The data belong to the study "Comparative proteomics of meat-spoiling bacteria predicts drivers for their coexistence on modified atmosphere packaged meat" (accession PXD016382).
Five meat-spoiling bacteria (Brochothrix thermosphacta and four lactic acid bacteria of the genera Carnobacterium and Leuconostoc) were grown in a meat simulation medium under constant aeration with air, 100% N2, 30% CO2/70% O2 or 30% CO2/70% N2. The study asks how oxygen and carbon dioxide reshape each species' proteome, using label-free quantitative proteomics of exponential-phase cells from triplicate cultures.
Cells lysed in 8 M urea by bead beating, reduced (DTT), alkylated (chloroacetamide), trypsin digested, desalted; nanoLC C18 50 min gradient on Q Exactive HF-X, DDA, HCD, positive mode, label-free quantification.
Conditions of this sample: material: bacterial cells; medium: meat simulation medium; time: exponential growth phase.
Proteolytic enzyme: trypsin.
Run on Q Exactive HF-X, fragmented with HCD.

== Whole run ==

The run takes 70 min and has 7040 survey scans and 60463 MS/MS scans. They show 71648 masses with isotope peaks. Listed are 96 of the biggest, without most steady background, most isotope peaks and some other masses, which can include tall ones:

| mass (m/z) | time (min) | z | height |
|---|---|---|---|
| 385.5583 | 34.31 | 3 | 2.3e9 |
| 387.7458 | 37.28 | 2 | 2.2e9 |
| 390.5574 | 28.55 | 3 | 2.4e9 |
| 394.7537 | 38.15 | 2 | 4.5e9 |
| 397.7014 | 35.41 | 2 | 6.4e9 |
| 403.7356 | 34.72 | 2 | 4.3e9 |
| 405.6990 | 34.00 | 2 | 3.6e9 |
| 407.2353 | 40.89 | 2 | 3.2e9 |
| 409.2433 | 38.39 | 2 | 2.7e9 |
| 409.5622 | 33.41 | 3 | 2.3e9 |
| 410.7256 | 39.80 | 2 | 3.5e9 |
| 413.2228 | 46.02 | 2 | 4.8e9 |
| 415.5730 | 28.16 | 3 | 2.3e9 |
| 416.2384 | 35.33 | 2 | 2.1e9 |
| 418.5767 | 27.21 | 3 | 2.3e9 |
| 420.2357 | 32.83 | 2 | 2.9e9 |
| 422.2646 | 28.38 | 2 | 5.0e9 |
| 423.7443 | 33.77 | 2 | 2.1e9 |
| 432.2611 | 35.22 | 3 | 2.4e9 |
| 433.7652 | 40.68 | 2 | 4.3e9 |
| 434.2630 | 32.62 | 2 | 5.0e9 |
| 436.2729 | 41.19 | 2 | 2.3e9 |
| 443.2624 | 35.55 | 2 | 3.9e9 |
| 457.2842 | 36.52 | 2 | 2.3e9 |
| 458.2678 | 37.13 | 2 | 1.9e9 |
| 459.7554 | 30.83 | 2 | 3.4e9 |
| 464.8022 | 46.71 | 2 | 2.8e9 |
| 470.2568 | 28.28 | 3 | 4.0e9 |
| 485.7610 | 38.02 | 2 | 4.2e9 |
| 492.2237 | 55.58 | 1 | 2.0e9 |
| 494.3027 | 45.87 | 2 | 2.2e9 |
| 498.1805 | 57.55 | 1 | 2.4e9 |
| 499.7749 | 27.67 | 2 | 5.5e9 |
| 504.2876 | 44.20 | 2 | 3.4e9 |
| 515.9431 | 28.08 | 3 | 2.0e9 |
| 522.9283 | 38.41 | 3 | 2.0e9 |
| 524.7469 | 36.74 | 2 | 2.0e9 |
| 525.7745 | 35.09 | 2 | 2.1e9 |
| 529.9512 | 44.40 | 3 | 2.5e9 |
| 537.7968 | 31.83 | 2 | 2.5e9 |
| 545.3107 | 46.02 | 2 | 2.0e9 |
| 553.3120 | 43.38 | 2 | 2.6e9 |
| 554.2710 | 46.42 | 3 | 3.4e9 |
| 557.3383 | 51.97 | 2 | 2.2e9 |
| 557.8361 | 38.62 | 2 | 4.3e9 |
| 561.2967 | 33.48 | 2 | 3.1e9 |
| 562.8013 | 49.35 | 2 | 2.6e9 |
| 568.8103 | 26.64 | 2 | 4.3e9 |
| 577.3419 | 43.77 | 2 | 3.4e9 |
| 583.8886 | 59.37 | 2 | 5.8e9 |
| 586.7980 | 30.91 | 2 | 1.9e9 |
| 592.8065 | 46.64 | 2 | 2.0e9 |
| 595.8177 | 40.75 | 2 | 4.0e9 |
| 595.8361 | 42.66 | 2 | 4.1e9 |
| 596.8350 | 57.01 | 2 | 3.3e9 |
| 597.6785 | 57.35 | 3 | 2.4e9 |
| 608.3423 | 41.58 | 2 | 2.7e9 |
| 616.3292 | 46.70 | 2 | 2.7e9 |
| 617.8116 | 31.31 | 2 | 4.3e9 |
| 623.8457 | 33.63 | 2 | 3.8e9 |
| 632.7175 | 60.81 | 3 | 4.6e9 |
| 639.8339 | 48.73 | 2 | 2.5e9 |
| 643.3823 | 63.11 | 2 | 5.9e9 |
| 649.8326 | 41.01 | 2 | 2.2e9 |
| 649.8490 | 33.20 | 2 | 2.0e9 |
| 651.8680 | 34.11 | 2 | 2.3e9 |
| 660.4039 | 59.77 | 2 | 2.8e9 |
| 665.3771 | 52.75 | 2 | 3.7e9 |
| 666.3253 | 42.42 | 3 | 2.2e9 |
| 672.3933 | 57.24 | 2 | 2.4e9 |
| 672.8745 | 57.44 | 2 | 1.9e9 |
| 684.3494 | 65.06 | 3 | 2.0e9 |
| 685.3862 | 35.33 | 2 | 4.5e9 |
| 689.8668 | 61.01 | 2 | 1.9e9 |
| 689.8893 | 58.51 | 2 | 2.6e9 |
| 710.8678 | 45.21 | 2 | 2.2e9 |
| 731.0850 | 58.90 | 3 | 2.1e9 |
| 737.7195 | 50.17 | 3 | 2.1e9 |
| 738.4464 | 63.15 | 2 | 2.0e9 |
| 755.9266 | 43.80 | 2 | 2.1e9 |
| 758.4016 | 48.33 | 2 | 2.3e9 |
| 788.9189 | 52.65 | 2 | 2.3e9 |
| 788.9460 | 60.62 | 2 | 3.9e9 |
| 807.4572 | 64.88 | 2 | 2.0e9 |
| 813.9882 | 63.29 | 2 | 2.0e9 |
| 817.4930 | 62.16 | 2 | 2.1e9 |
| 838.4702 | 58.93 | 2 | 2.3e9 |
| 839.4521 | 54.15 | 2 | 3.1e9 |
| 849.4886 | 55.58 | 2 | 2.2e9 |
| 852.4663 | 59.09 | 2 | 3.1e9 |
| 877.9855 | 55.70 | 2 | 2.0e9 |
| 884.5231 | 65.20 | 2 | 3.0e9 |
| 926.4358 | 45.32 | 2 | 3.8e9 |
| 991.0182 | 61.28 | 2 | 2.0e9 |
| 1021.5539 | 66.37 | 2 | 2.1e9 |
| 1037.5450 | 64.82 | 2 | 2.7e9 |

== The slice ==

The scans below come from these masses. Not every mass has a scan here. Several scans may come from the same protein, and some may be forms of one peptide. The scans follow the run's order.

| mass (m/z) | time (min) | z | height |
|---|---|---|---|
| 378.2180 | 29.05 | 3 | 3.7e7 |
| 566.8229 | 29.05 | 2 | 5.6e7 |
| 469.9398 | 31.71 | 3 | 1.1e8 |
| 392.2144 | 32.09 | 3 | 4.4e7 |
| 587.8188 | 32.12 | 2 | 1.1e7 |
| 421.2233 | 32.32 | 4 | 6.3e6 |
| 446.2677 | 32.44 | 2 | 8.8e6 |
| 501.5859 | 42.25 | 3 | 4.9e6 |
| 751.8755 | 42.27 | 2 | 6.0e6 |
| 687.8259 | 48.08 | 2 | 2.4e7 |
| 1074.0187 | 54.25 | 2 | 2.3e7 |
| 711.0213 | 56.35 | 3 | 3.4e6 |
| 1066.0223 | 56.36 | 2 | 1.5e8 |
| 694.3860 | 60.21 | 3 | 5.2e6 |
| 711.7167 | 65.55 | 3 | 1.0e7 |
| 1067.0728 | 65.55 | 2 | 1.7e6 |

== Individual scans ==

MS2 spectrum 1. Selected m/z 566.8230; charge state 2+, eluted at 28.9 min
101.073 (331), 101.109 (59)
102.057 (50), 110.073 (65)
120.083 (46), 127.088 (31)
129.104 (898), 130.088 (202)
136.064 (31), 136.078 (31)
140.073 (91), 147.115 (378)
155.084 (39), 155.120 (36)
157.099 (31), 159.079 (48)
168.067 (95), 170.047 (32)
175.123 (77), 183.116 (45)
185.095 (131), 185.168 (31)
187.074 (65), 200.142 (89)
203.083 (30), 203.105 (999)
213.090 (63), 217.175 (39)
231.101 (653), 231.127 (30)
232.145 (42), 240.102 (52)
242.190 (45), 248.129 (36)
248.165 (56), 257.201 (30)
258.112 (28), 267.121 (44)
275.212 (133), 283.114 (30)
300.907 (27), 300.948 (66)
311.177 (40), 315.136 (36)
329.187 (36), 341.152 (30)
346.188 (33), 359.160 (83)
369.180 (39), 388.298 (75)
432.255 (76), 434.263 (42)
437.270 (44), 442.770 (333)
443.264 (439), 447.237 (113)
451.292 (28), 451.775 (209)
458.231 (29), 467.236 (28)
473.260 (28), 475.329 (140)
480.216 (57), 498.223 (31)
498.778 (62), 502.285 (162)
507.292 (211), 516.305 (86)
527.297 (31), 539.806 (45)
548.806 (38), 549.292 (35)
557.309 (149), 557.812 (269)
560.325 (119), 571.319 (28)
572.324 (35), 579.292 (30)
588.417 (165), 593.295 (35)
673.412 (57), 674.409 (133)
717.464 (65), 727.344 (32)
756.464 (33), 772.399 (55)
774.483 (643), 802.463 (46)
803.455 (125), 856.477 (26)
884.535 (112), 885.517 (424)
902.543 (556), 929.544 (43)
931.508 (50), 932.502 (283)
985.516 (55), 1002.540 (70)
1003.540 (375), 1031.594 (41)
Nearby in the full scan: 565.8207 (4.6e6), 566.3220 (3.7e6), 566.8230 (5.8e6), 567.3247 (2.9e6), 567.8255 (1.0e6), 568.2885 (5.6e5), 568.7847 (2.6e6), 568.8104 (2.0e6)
Fragment annotation: 147.12 y1 +K; 275.21 y2 +K; 388.30 y3 +L; 475.33 y4 +S; 588.42 y5 +L; 717.46 y6 +E; 774.48 y7 +G; 902.54 y8 +Q; 451.78 y8^2; 1031.59 y9 +E; 231.10 b2 +TE; 359.16 b3 +Q; 129.10 y1-H2O; 130.09 y1-NH3; 257.20 y2-H2O; 884.54 y8-H2O; 885.52 y8-NH3; 442.77 y8-H2O^2; 443.26 y8-NH3^2; 507.29 y9-H2O^2; 213.09 b2-H2O; 341.15 b3-H2O; 203.11 a2; 557.81 precursor-H2O^2; 159.08 internal GE-CO; 187.07 internal GE; 240.10 internal EQ-H2O; 242.19 internal LK; 258.11 internal EQ; 315.14 internal EQG; 101.07 Imm-Q; 101.11 Imm-K; 102.06 Imm-E
ID: TEQGELSLKK
Estimated probability: 99%
Source protein: Biotin carboxyl carrier protein of acetyl-CoA carboxylase (accB, A0A1D2L755)
Likely also present: KAEELITNGR, 2+, precursor 565.82. Ions: 175.12 y1; 200.14 b2; 232.15 y2; 329.19 b3; 346.19 y3; 447.24 y4; 458.23 b4; 560.33 y5; 571.32 b5; 673.41 y6; 1002.54 y9

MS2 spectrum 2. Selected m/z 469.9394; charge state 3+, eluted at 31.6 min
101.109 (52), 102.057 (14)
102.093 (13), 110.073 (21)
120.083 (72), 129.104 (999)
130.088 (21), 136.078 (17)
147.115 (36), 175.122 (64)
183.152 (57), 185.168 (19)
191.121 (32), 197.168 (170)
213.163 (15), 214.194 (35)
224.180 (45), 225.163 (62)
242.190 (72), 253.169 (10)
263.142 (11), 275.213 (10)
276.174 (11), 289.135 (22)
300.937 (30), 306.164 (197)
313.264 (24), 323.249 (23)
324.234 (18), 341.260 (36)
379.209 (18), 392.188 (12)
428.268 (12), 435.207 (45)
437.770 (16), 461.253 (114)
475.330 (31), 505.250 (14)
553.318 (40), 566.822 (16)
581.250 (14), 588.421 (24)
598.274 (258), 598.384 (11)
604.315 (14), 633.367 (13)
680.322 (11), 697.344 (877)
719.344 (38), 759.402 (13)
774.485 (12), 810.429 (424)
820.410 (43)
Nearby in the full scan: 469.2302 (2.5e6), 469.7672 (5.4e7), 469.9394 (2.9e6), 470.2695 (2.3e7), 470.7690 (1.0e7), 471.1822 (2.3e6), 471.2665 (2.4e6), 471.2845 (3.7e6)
Against scan 1, this peptide measures about 275.16 Da heavier. Shared peaks include that scan's y1, y2, y4, y5 and y7.
Fragment annotation: 147.12 y1 +K; 275.21 y2 +K; 475.33 y4 +SL; 588.42 y5 +L; 774.49 y7 +GE; 566.82 y10^2 +TEQ; 276.17 b2 +FK; 129.10 y1-H2O; 130.09 y1-NH3; 101.11 Imm-K; 102.06 Imm-E; 120.08 Imm-F
ID: FKTEQGELSLKK
Estimated probability: 90%
Source protein: Biotin carboxyl carrier protein of acetyl-CoA carboxylase (accB, A0A1D2L755)
Likely also present: KIVYEMR, 2+, precursor 469.77. Ions: 175.12 y1; 242.19 b2; 306.16 y2; 341.26 b3; 435.21 y3; 598.27 y4; 633.37 b5; 697.34 y5; 810.43 y6

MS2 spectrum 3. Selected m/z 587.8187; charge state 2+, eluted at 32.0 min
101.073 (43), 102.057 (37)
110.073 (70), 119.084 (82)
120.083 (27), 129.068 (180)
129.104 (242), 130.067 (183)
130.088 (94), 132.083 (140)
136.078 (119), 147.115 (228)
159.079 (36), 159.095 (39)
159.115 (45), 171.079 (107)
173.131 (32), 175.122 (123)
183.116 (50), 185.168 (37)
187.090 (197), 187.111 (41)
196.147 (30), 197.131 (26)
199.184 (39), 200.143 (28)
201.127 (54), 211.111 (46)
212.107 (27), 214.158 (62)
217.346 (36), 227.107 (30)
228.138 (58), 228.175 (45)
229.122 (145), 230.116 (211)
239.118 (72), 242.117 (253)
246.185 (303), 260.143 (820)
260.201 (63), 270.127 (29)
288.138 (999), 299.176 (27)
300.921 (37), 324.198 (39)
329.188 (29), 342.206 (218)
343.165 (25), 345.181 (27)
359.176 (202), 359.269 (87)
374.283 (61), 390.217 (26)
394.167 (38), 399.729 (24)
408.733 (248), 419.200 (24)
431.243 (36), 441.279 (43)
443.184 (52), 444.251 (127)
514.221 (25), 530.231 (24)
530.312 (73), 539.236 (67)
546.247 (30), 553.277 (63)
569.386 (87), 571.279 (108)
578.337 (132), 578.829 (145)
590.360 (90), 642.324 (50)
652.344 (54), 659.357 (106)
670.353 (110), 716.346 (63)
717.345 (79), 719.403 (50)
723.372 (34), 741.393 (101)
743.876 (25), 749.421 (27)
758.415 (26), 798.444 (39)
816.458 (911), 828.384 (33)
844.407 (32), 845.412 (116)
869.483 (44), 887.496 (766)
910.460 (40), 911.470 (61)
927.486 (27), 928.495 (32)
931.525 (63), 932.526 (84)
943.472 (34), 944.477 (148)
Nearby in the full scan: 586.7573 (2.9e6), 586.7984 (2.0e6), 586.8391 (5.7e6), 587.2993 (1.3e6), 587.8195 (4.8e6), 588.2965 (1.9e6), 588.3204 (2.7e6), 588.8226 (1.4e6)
Fragment annotation: 147.12 y1 +K; 246.19 y2 +V; 374.28 y3 +K; 590.36 y5 +TD; 719.40 y6 +E; 816.46 y7 +P; 408.73 y7^2; 887.50 y8 +A; 444.25 y8^2; 288.14 b2 +TW; 359.18 b3 +A; 129.10 y1-H2O; 130.09 y1-NH3; 228.18 y2-H2O; 798.44 y7-H2O; 399.73 y7-H2O^2; 869.48 y8-H2O; 270.13 b2-H2O; 260.14 a2; 227.11 internal PE; 345.18 internal TDK; 443.18 internal PETD; 571.28 internal PETDK; 670.35 internal PETDKV; 102.06 Imm-E; 159.10 Imm-W
ID: TWAPETDKVK
Estimated probability: 99%
Source protein: Ribonucleoside-diphosphate reductase (CNY62_10775, A0A1D2L5W9)

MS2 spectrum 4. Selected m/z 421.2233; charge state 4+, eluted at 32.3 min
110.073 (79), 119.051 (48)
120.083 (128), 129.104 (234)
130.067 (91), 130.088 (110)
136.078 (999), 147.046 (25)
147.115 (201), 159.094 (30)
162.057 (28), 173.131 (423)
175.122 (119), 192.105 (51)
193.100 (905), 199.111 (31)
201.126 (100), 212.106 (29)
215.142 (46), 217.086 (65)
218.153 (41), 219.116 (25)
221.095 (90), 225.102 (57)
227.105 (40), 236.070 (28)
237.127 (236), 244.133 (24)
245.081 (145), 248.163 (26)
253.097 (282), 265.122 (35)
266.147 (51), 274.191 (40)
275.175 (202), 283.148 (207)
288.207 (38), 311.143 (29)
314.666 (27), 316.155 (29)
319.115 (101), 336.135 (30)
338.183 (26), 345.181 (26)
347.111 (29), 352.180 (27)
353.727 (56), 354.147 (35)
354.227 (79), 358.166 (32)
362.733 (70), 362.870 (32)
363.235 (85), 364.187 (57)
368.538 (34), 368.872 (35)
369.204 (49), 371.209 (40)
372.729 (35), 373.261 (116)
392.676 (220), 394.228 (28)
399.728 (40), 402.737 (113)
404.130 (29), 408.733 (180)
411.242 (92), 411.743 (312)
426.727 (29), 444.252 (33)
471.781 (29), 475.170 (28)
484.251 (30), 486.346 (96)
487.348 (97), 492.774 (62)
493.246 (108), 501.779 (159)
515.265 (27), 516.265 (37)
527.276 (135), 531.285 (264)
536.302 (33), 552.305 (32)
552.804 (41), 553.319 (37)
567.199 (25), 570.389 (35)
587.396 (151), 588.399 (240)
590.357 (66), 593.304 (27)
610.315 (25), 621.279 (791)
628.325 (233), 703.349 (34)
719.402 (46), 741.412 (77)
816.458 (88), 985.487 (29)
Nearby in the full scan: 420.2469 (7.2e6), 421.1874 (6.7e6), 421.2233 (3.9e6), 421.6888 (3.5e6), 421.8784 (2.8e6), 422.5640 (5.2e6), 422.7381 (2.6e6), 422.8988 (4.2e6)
Relative to scan 3, this peptide measures about 507.24 Da heavier. Shared peaks include that scan's y1, y5, y6, y7, y7^2 and y8^2.
Fragment annotation: 147.12 y1 +K; 590.36 y5; 719.40 y6 +E; 816.46 y7 +P; 408.73 y7^2; 444.25 y8^2 +A; 265.12 b2 +YT; 129.10 y1-H2O; 130.09 y1-NH3; 399.73 y7-H2O^2; 237.13 a2; 136.08 Imm-Y; 159.09 Imm-W
ID: YTDKTWAPETDKVK
Estimated probability: 90%
Source protein: Ribonucleoside-diphosphate reductase (CNY62_10775, A0A1D2L5W9)

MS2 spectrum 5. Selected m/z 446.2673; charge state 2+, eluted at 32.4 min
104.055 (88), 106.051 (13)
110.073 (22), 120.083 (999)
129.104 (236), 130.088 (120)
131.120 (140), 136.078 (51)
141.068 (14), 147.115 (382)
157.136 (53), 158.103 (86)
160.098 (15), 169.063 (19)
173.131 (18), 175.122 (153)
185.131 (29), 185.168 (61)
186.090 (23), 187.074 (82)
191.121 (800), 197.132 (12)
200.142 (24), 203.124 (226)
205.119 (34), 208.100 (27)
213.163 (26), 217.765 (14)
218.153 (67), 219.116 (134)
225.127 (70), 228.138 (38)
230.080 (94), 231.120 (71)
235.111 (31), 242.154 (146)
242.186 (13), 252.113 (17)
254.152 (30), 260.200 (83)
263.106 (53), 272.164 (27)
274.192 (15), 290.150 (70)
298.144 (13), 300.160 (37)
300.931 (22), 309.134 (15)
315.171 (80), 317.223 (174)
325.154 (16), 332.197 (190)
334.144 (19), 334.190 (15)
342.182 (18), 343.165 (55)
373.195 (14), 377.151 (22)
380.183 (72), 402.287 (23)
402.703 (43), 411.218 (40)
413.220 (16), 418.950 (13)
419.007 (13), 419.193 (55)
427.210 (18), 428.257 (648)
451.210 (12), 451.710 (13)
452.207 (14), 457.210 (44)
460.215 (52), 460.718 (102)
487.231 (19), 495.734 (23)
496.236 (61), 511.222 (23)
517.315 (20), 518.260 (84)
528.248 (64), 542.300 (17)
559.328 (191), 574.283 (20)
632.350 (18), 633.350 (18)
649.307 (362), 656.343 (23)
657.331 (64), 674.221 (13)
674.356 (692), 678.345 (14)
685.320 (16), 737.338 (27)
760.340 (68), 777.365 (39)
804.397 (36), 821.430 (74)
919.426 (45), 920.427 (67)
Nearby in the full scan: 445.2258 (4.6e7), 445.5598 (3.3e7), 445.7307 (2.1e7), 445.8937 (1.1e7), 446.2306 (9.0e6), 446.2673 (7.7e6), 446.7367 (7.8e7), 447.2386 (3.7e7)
Fragment annotation: -
ID: unknown

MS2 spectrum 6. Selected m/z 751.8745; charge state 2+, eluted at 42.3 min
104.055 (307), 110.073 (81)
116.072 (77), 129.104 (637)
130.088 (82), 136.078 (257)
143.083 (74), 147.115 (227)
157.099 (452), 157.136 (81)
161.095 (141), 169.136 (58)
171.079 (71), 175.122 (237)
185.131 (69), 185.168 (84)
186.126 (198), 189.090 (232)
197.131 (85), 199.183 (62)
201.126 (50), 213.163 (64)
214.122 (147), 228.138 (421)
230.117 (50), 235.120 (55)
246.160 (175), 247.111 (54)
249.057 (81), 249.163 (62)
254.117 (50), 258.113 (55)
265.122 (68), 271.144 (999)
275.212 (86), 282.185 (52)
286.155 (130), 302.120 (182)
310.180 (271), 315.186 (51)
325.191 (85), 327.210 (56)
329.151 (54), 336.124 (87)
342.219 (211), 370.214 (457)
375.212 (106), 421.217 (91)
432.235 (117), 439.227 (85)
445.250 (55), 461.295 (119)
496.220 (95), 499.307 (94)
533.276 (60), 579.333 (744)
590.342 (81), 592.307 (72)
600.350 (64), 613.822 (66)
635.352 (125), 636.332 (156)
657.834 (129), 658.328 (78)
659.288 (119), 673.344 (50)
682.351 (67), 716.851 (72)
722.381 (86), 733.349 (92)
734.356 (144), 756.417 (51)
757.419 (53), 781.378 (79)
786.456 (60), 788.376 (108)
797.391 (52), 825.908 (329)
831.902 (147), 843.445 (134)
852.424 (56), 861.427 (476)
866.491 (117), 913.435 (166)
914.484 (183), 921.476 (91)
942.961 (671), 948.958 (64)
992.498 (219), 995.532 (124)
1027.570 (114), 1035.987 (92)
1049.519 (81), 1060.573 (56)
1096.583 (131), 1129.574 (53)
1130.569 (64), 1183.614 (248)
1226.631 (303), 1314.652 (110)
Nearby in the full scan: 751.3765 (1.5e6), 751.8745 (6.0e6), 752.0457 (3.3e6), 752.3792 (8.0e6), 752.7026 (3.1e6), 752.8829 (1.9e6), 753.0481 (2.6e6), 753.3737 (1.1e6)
Fragment annotation: 147.12 y1 +K; 275.21 y2 +K; 461.30 y3 +W; 590.34 y4 +E; 866.49 y6 +IY; 995.53 y7 +E; 1096.58 y8 +T; 1183.61 y9 +S; 592.31 y9^2; 1314.65 y10 +M; 657.83 y10^2; 189.09 b2 +ST; 129.10 y1-H2O; 130.09 y1-NH3; 171.08 b2-H2O; 302.12 b3-H2O; 161.10 a2; 104.06 Imm-M; 136.08 Imm-Y
ID: STMSTEIYEWKK
Estimated probability: 99%
Source protein: Ribonucleoside-diphosphate reductase (CNY62_10775, A0A1D2L5W9)

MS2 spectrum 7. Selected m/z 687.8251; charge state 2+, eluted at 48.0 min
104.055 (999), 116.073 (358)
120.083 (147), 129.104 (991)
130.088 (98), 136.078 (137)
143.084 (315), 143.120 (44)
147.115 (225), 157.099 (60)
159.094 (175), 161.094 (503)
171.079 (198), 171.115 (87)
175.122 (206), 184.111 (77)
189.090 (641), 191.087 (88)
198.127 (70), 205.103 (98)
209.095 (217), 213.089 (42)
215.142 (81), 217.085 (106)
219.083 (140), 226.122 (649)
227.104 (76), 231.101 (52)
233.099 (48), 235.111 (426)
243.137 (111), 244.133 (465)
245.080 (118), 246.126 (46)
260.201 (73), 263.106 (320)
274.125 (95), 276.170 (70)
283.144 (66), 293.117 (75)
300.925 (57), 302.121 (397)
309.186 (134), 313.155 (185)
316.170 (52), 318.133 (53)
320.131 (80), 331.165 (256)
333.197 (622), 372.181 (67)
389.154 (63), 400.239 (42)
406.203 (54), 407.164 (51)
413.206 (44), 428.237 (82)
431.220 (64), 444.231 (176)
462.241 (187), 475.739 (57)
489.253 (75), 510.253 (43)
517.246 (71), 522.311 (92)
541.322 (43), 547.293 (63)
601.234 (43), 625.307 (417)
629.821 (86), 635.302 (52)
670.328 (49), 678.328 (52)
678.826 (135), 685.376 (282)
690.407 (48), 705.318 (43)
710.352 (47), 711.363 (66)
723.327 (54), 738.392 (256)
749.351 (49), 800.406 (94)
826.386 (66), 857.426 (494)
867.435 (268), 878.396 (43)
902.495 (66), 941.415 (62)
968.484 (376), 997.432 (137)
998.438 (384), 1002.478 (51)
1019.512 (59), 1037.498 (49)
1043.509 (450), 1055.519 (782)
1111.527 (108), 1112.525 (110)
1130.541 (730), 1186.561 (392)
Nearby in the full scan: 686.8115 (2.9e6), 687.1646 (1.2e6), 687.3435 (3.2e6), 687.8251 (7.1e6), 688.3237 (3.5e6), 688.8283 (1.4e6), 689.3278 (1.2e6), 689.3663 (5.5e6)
Relative to scan 6, the neutral mass is about 128.10 Da lighter. The peaks in common include scan 6's b2 and y1. Moved by the same mass: that scan's y3 to 333.20 (y2 here), y4 to 462.24 (y3 here), y6 to 738.39 (y5 here), y7 to 867.44 (y6 here), y8 to 968.48 (y7 here).
Fragment annotation: 147.12 y1 +K; 333.20 y2 +W; 462.24 y3 +E; 625.31 y4 +Y; 738.39 y5 +I; 867.44 y6 +E; 968.48 y7 +T; 1055.52 y8 +S; 1186.56 y9 +M; 189.09 b2 +ST; 320.13 b3 +M; 407.16 b4 +S; 129.10 y1-H2O; 130.09 y1-NH3; 316.17 y2-NH3; 444.23 y3-H2O; 475.74 y7-H2O^2; 635.30 y10-H2O^2; 171.08 b2-H2O; 302.12 b3-H2O; 389.15 b4-H2O; 161.09 a2; 678.83 precursor-H2O^2; 318.13 internal STE; 406.20 internal EIY; 431.22 internal STEI; 104.06 Imm-M; 136.08 Imm-Y; 159.09 Imm-W
ID: STMSTEIYEWK
Estimated probability: 99%
Source protein: Ribonucleoside-diphosphate reductase (CNY62_10775, A0A1D2L5W9)
Likely also present: DKSWGDYFVTR, 2+, precursor 687.34. Ions: 175.12 y1; 244.13 b2; 276.17 y2; 331.17 b3; 517.25 b4; 522.31 y4; 685.38 y5; 800.41 y6; 857.43 y7; 1043.51 y8; 1130.54 y9

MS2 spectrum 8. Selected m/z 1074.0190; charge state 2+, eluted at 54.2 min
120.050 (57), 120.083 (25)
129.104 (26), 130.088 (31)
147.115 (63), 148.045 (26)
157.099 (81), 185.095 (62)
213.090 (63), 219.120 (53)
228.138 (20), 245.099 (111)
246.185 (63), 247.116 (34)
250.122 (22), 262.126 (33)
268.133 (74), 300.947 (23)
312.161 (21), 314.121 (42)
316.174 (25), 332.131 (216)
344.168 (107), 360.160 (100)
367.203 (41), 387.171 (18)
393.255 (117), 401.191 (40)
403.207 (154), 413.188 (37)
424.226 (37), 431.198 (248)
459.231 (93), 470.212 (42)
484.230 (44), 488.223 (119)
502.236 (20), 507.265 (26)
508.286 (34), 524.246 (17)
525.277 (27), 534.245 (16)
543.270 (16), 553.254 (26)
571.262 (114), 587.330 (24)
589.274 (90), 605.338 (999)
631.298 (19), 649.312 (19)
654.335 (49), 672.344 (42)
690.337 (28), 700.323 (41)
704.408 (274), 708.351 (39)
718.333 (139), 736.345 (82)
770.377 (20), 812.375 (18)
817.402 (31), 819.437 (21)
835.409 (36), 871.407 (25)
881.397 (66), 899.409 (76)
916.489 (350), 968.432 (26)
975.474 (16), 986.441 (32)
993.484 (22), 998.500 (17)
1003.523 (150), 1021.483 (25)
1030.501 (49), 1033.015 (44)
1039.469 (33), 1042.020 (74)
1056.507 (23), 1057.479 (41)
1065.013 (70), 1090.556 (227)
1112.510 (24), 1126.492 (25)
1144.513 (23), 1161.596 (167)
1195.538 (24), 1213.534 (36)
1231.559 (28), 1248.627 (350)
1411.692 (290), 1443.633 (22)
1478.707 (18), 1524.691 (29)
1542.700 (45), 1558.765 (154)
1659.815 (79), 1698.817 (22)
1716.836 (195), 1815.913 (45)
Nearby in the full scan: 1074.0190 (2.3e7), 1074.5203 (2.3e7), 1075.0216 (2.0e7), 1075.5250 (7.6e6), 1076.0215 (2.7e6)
Fragment annotation: 147.12 y1 +K; 246.19 y2 +V; 393.26 y3 +F; 508.29 y4 +D; 605.34 y5 +P; 704.41 y6 +V; 819.44 y7 +D; 916.49 y8 +P; 1003.52 y9 +S; 1090.56 y10 +S; 1161.60 y11 +A; 1248.63 y12 +S; 1411.69 y13 +Y; 1558.77 y14 +F; 1659.82 y15 +T; 1716.84 y16 +G; 1815.91 y17 +V; 1030.50 y19^2 +PM(ox); 185.10 b2 +SP; 332.13 b3 +M(ox); 431.20 b4 +V; 488.22 b5 +G; 589.27 b6 +T; 736.35 b7 +F; 899.41 b8 +Y; 986.44 b9 +S; 1057.48 b10 +A; 1144.51 b11 +S; 1443.63 b14 +SPD; 1542.70 b15 +V; 129.10 y1-H2O; 130.09 y1-NH3; 587.33 y5-H2O; 1698.82 y16-H2O; 998.50 y19-CH4SO^2; 268.13 b3-CH4SO; 314.12 b3-H2O; 367.20 b4-CH4SO; 413.19 b4-H2O; 424.23 b5-CH4SO; 470.21 b5-H2O; 525.28 b6-CH4SO; 571.26 b6-H2O; 672.34 b7-CH4SO; 718.33 b7-H2O; 835.41 b8-CH4SO; 881.40 b8-H2O; 968.43 b9-H2O; 993.48 b10-CH4SO; 1039.47 b10-H2O; 1213.53 b12-H2O; 1478.71 b15-CH4SO; 1524.69 b15-H2O; 157.10 a2; 403.21 a4; 708.35 a7; 1042.02 precursor-CH4SO^2; 1065.01 precursor-H2O^2; 213.09 internal PD; 219.12 internal M(ox)V-CO; 245.10 internal PM(ox); 247.12 internal M(ox)V; 312.16 internal PDV; 344.17 internal PM(ox)V; 360.16 internal PDF; 401.19 internal PM(ox)VG; 459.23 internal VPDF; 502.24 internal PM(ox)VGT; 524.25 internal PDVPD; 649.31 internal PM(ox)VGTF; 120.08 Imm-F
ID: SPM(ox)VGTFYSASSPDVPDFVK
Estimated probability: 99%
Source protein: Biotin carboxyl carrier protein of acetyl-CoA carboxylase (accB, A0A1D2L755)

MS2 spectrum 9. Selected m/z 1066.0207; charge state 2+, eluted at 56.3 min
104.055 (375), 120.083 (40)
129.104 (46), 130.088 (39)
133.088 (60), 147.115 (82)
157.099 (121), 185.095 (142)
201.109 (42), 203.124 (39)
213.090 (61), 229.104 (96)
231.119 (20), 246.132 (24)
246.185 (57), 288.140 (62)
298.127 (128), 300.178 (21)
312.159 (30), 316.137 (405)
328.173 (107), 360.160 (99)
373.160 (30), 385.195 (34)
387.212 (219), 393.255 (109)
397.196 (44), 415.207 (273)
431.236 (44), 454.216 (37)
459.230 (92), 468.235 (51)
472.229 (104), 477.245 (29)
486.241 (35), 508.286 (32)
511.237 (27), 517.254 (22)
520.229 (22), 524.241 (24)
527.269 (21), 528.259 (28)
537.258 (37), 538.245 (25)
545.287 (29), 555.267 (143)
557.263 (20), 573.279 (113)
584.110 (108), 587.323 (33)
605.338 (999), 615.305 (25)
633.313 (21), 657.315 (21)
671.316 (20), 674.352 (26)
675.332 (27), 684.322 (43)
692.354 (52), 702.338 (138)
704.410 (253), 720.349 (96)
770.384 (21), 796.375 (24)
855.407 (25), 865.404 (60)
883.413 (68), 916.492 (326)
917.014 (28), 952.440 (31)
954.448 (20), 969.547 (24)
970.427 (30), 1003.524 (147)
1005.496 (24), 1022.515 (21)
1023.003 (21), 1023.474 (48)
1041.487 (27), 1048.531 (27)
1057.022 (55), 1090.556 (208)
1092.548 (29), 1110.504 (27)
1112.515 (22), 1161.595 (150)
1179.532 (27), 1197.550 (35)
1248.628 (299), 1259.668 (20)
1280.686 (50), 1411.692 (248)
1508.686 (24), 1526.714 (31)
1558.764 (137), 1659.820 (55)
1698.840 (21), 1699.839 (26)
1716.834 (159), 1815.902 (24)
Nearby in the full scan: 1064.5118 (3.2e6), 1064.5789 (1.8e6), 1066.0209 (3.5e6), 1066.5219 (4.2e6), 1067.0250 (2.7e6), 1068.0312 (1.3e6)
Compared with scan 8, this peptide measures about 16.00 Da lighter. Shared peaks include that scan's y10, y11, y12, y13, y14, y15, y16 and y17. Moved by the same mass: scan 8's b3 to 316.14, b4 to 415.21, b5 to 472.23, b6 to 573.28, b7 to 720.35.
Fragment annotation: 147.12 y1 +K; 246.19 y2 +V; 393.26 y3 +F; 508.29 y4 +D; 605.34 y5 +P; 704.41 y6 +V; 916.49 y8 +PD; 1003.52 y9 +S; 1090.56 y10 +S; 1161.60 y11 +A; 1248.63 y12 +S; 1411.69 y13 +Y; 1558.76 y14 +F; 1659.82 y15 +T; 1716.83 y16 +G; 1815.90 y17 +V; 185.10 b2 +SP; 316.14 b3 +M; 415.21 b4 +V; 472.23 b5 +G; 573.28 b6 +T; 720.35 b7 +F; 883.41 b8 +Y; 1041.49 b10 +SA; 1526.71 b15; 129.10 y1-H2O; 130.09 y1-NH3; 587.32 y5-H2O; 298.13 b3-H2O; 397.20 b4-H2O; 454.22 b5-H2O; 555.27 b6-H2O; 702.34 b7-H2O; 865.40 b8-H2O; 952.44 b9-H2O; 1023.47 b10-H2O; 1110.50 b11-H2O; 1197.55 b12-H2O; 1508.69 b15-H2O; 157.10 a2; 288.14 a3; 387.21 a4; 545.29 a6; 692.35 a7; 1057.02 precursor-H2O^2; 201.11 internal PM-CO; 203.12 internal MV-CO; 213.09 internal PD; 229.10 internal PM; 231.12 internal MV; 312.16 internal PDV; 328.17 internal PMV; 360.16 internal PDF; 385.20 internal PMVG; 459.23 internal VPDF; 486.24 internal PMVGT; 524.24 internal PDVPD; 633.31 internal PMVGTF; 671.32 internal PDVPDF; 104.06 Imm-M; 120.08 Imm-F
ID: SPMVGTFYSASSPDVPDFVK
Estimated probability: 99%
Source protein: Biotin carboxyl carrier protein of acetyl-CoA carboxylase (accB, A0A1D2L755)

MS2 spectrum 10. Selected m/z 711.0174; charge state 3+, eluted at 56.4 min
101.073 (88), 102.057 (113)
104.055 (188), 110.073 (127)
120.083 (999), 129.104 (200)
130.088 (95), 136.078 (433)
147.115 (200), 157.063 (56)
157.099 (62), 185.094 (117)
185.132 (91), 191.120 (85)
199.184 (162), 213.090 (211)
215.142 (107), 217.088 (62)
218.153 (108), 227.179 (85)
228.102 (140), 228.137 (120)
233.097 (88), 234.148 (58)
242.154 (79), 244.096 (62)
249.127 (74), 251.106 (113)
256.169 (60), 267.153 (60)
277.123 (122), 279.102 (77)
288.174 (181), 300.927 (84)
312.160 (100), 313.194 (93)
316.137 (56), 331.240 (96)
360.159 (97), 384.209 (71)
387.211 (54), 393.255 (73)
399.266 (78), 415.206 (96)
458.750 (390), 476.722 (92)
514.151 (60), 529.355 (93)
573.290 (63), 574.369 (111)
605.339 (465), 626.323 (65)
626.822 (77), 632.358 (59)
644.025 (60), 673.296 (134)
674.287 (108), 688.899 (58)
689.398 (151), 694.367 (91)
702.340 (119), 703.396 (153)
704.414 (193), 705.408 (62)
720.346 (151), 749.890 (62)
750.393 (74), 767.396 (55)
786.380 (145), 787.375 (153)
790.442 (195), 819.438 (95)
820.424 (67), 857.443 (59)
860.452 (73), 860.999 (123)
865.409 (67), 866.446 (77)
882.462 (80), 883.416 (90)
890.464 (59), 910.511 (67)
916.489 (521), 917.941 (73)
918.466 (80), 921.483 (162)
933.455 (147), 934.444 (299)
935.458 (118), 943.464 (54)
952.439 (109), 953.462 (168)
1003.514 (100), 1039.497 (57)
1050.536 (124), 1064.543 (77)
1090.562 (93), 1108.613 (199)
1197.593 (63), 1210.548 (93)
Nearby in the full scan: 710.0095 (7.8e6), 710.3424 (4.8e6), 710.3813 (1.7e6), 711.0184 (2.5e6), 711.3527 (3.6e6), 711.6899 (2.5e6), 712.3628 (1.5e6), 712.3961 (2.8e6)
Same neutral mass as scan 9, in a different charge state and at about the same time. The peaks in common include that scan's b8, y1, y3, y5, y6, y8, y9 and y10.
Fragment annotation: 147.12 y1 +K; 393.26 y3 +FV; 605.34 y5 +PD; 704.41 y6 +V; 819.44 y7 +D; 916.49 y8 +P; 458.75 y8^2; 1003.51 y9 +S; 1090.56 y10 +S; 185.09 b2 +SP; 316.14 b3 +M; 415.21 b4 +V; 720.35 b7 +GTF; 883.42 b8 +Y; 129.10 y1-H2O; 130.09 y1-NH3; 702.34 b7-H2O; 865.41 b8-H2O; 952.44 b9-H2O; 157.10 a2; 387.21 a4; 312.16 internal PDV; 360.16 internal PDF; 104.06 Imm-M; 120.08 Imm-F; 136.08 Imm-Y
ID: SPMVGTFYSASSPDVPDFVK
Estimated probability: 99%
Source protein: Biotin carboxyl carrier protein of acetyl-CoA carboxylase (accB, A0A1D2L755)

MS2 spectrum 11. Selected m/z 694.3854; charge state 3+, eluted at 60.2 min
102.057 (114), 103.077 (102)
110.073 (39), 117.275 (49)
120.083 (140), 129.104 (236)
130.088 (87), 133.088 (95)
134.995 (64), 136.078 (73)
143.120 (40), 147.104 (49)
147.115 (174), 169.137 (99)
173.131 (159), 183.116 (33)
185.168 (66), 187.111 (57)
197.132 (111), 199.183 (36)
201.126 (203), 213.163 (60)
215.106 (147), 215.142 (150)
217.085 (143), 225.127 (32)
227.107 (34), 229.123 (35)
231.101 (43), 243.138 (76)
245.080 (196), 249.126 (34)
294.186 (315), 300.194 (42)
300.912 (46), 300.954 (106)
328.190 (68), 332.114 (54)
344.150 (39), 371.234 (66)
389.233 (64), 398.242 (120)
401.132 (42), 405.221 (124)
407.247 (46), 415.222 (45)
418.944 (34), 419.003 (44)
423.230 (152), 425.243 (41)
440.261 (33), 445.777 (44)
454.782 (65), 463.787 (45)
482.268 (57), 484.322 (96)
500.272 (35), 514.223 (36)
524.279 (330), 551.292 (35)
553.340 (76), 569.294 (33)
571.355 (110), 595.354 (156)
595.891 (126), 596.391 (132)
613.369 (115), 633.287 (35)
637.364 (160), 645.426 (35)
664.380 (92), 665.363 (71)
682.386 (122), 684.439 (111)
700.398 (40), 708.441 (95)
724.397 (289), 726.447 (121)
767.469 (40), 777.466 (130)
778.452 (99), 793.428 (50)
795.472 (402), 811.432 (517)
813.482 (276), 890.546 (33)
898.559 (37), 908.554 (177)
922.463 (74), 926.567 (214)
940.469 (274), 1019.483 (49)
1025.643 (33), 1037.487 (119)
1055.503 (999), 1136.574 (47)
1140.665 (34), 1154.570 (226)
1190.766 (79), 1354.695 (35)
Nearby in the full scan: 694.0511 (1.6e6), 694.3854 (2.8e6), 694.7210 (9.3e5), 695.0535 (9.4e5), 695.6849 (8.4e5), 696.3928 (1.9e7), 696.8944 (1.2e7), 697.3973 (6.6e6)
Fragment annotation: 147.12 y1 +K; 294.19 y2 +F; 423.23 y3 +E; 524.28 y4 +T; 637.36 y5 +L; 724.40 y6 +S; 811.43 y7 +S; 940.47 y8 +E; 1055.50 y9 +D; 1154.57 y10 +V; 1354.70 y12 +SL; 243.14 b2 +EI; 371.23 b3 +K; 500.27 b4 +E; 613.37 b5 +I; 726.45 b6 +I; 813.48 b7 +S; 407.25 b7^2; 926.57 b8 +L; 463.79 b8^2; 1025.64 b9 +V; 1140.67 b10 +D; 129.10 y1-H2O; 130.09 y1-NH3; 405.22 y3-H2O; 793.43 y7-H2O; 922.46 y8-H2O; 1037.49 y9-H2O; 225.13 b2-H2O; 482.27 b4-H2O; 595.35 b5-H2O; 708.44 b6-H2O; 795.47 b7-H2O; 398.24 b7-H2O^2; 908.55 b8-H2O; 454.78 b8-H2O^2; 102.06 a1; 215.14 a2; 173.13 internal IS-CO; 183.12 internal IS-H2O; 185.17 internal LV-CO; 187.11 internal VD-CO; 201.13 internal IS; 213.16 internal LV; 215.11 internal VD; 217.09 internal ES; 231.10 internal TE; 245.08 internal DE; 300.19 internal SLV; 328.19 internal LVD; 332.11 internal DES; 344.15 internal VDE; 415.22 internal SLVD; 484.32 internal IKEI; 120.08 Imm-F
ID: EIKEIISLVDESSLTEFK at M+1
Estimated probability: 99%
Source protein: Biotin carboxyl carrier protein of acetyl-CoA carboxylase (accB, A0A1D2L755)

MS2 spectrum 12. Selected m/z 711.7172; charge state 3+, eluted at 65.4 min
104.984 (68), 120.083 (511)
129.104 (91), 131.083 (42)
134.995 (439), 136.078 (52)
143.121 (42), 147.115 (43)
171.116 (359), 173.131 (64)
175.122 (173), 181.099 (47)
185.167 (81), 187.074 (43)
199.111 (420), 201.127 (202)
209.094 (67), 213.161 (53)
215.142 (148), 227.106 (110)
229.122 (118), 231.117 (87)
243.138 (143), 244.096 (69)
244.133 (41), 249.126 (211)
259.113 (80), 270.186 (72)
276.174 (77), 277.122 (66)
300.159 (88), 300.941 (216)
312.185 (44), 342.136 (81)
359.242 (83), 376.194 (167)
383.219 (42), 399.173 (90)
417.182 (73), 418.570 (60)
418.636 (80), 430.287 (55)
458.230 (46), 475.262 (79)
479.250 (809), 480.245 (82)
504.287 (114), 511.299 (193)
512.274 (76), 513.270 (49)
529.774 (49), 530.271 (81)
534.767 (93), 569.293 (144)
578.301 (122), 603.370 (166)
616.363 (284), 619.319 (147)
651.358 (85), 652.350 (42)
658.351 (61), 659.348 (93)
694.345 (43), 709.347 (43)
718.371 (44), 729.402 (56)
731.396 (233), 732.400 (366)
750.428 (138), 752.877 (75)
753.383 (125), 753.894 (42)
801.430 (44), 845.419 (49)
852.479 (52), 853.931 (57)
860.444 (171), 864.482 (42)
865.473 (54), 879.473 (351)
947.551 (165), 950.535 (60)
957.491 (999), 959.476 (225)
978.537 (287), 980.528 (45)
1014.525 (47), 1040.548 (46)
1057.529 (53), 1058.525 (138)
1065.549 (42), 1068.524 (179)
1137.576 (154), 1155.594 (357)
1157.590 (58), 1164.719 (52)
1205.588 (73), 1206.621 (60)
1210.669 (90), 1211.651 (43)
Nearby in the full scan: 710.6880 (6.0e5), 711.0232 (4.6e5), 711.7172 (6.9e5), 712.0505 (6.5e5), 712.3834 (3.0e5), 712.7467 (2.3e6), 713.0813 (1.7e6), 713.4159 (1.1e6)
Fragment annotation: 175.12 y1 +R; 359.24 y3 +AL; 430.29 y4 +A; 616.36 y5 +W; 731.40 y6 +D; 860.44 y7 +E; 957.49 y8 +P; 479.25 y8^2; 1058.53 y9 +T; 529.77 y9^2; 1155.59 y10 +P; 578.30 y10^2; 229.12 b2 +DI; 376.19 b3 +F; 504.29 b4 +K; 619.32 b5 +D; 732.40 b6 +I; 879.47 b7 +F; 978.54 b8 +V; 1137.58 y10-H2O; 569.29 y10-H2O^2; 244.13 b4-NH3^2; 201.13 a2; 171.12 internal PT-CO; 181.10 internal PT-H2O; 199.11 internal PT; 209.09 internal PE-H2O; 227.11 internal PE; 276.17 internal FK; 342.14 internal PED; 475.26 internal DIFV; 120.08 Imm-F
ID: DIFKDIFVPTPEDWAALR
Estimated probability: 99%
Source protein: Ribonucleoside-diphosphate reductase (CNY62_10775, A0A1D2L5W9)

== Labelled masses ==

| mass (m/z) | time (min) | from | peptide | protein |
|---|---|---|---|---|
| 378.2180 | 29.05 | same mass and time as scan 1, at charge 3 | TEQGELSLKK | accB |
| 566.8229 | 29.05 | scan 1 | TEQGELSLKK | accB |
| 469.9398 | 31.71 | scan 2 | FKTEQGELSLKK | accB |
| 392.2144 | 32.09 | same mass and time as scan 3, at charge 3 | TWAPETDKVK | Ribonucleoside-diphosphate reductase (A0A1D2L5W9) |
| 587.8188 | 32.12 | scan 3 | TWAPETDKVK | Ribonucleoside-diphosphate reductase (A0A1D2L5W9) |
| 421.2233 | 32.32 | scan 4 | YTDKTWAPETDKVK | Ribonucleoside-diphosphate reductase (A0A1D2L5W9) |
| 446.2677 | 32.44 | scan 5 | unknown | - |
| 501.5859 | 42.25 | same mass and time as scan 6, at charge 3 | STMSTEIYEWKK | Ribonucleoside-diphosphate reductase (A0A1D2L5W9) |
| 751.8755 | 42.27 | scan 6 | STMSTEIYEWKK | Ribonucleoside-diphosphate reductase (A0A1D2L5W9) |
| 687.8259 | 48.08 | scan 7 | STMSTEIYEWK | Ribonucleoside-diphosphate reductase (A0A1D2L5W9) |
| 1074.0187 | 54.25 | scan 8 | SPM(ox)VGTFYSASSPDVPDFVK | accB |
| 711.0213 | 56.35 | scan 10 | SPMVGTFYSASSPDVPDFVK | accB |
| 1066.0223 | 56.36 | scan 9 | SPMVGTFYSASSPDVPDFVK | accB |
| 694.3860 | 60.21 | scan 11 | EIKEIISLVDESSLTEFK at M+1 | accB |
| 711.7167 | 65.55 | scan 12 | DIFKDIFVPTPEDWAALR | Ribonucleoside-diphosphate reductase (A0A1D2L5W9) |
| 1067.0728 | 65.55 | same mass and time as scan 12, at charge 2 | DIFKDIFVPTPEDWAALR | Ribonucleoside-diphosphate reductase (A0A1D2L5W9) |

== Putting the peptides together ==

- Scans 1, 2, 8, 9, 10 and 11: 4 peptides of Biotin carboxyl carrier protein of acetyl-CoA carboxylase (accB, A0A1D2L755). These scans cover residues 6-35 and 81-100 of its 154 residues.
- Scans 3, 4, 6, 7 and 12: 5 peptides of Ribonucleoside-diphosphate reductase (CNY62_10775, A0A1D2L5W9). These scans cover residues 538-569 and 668-679 of its 726 residues.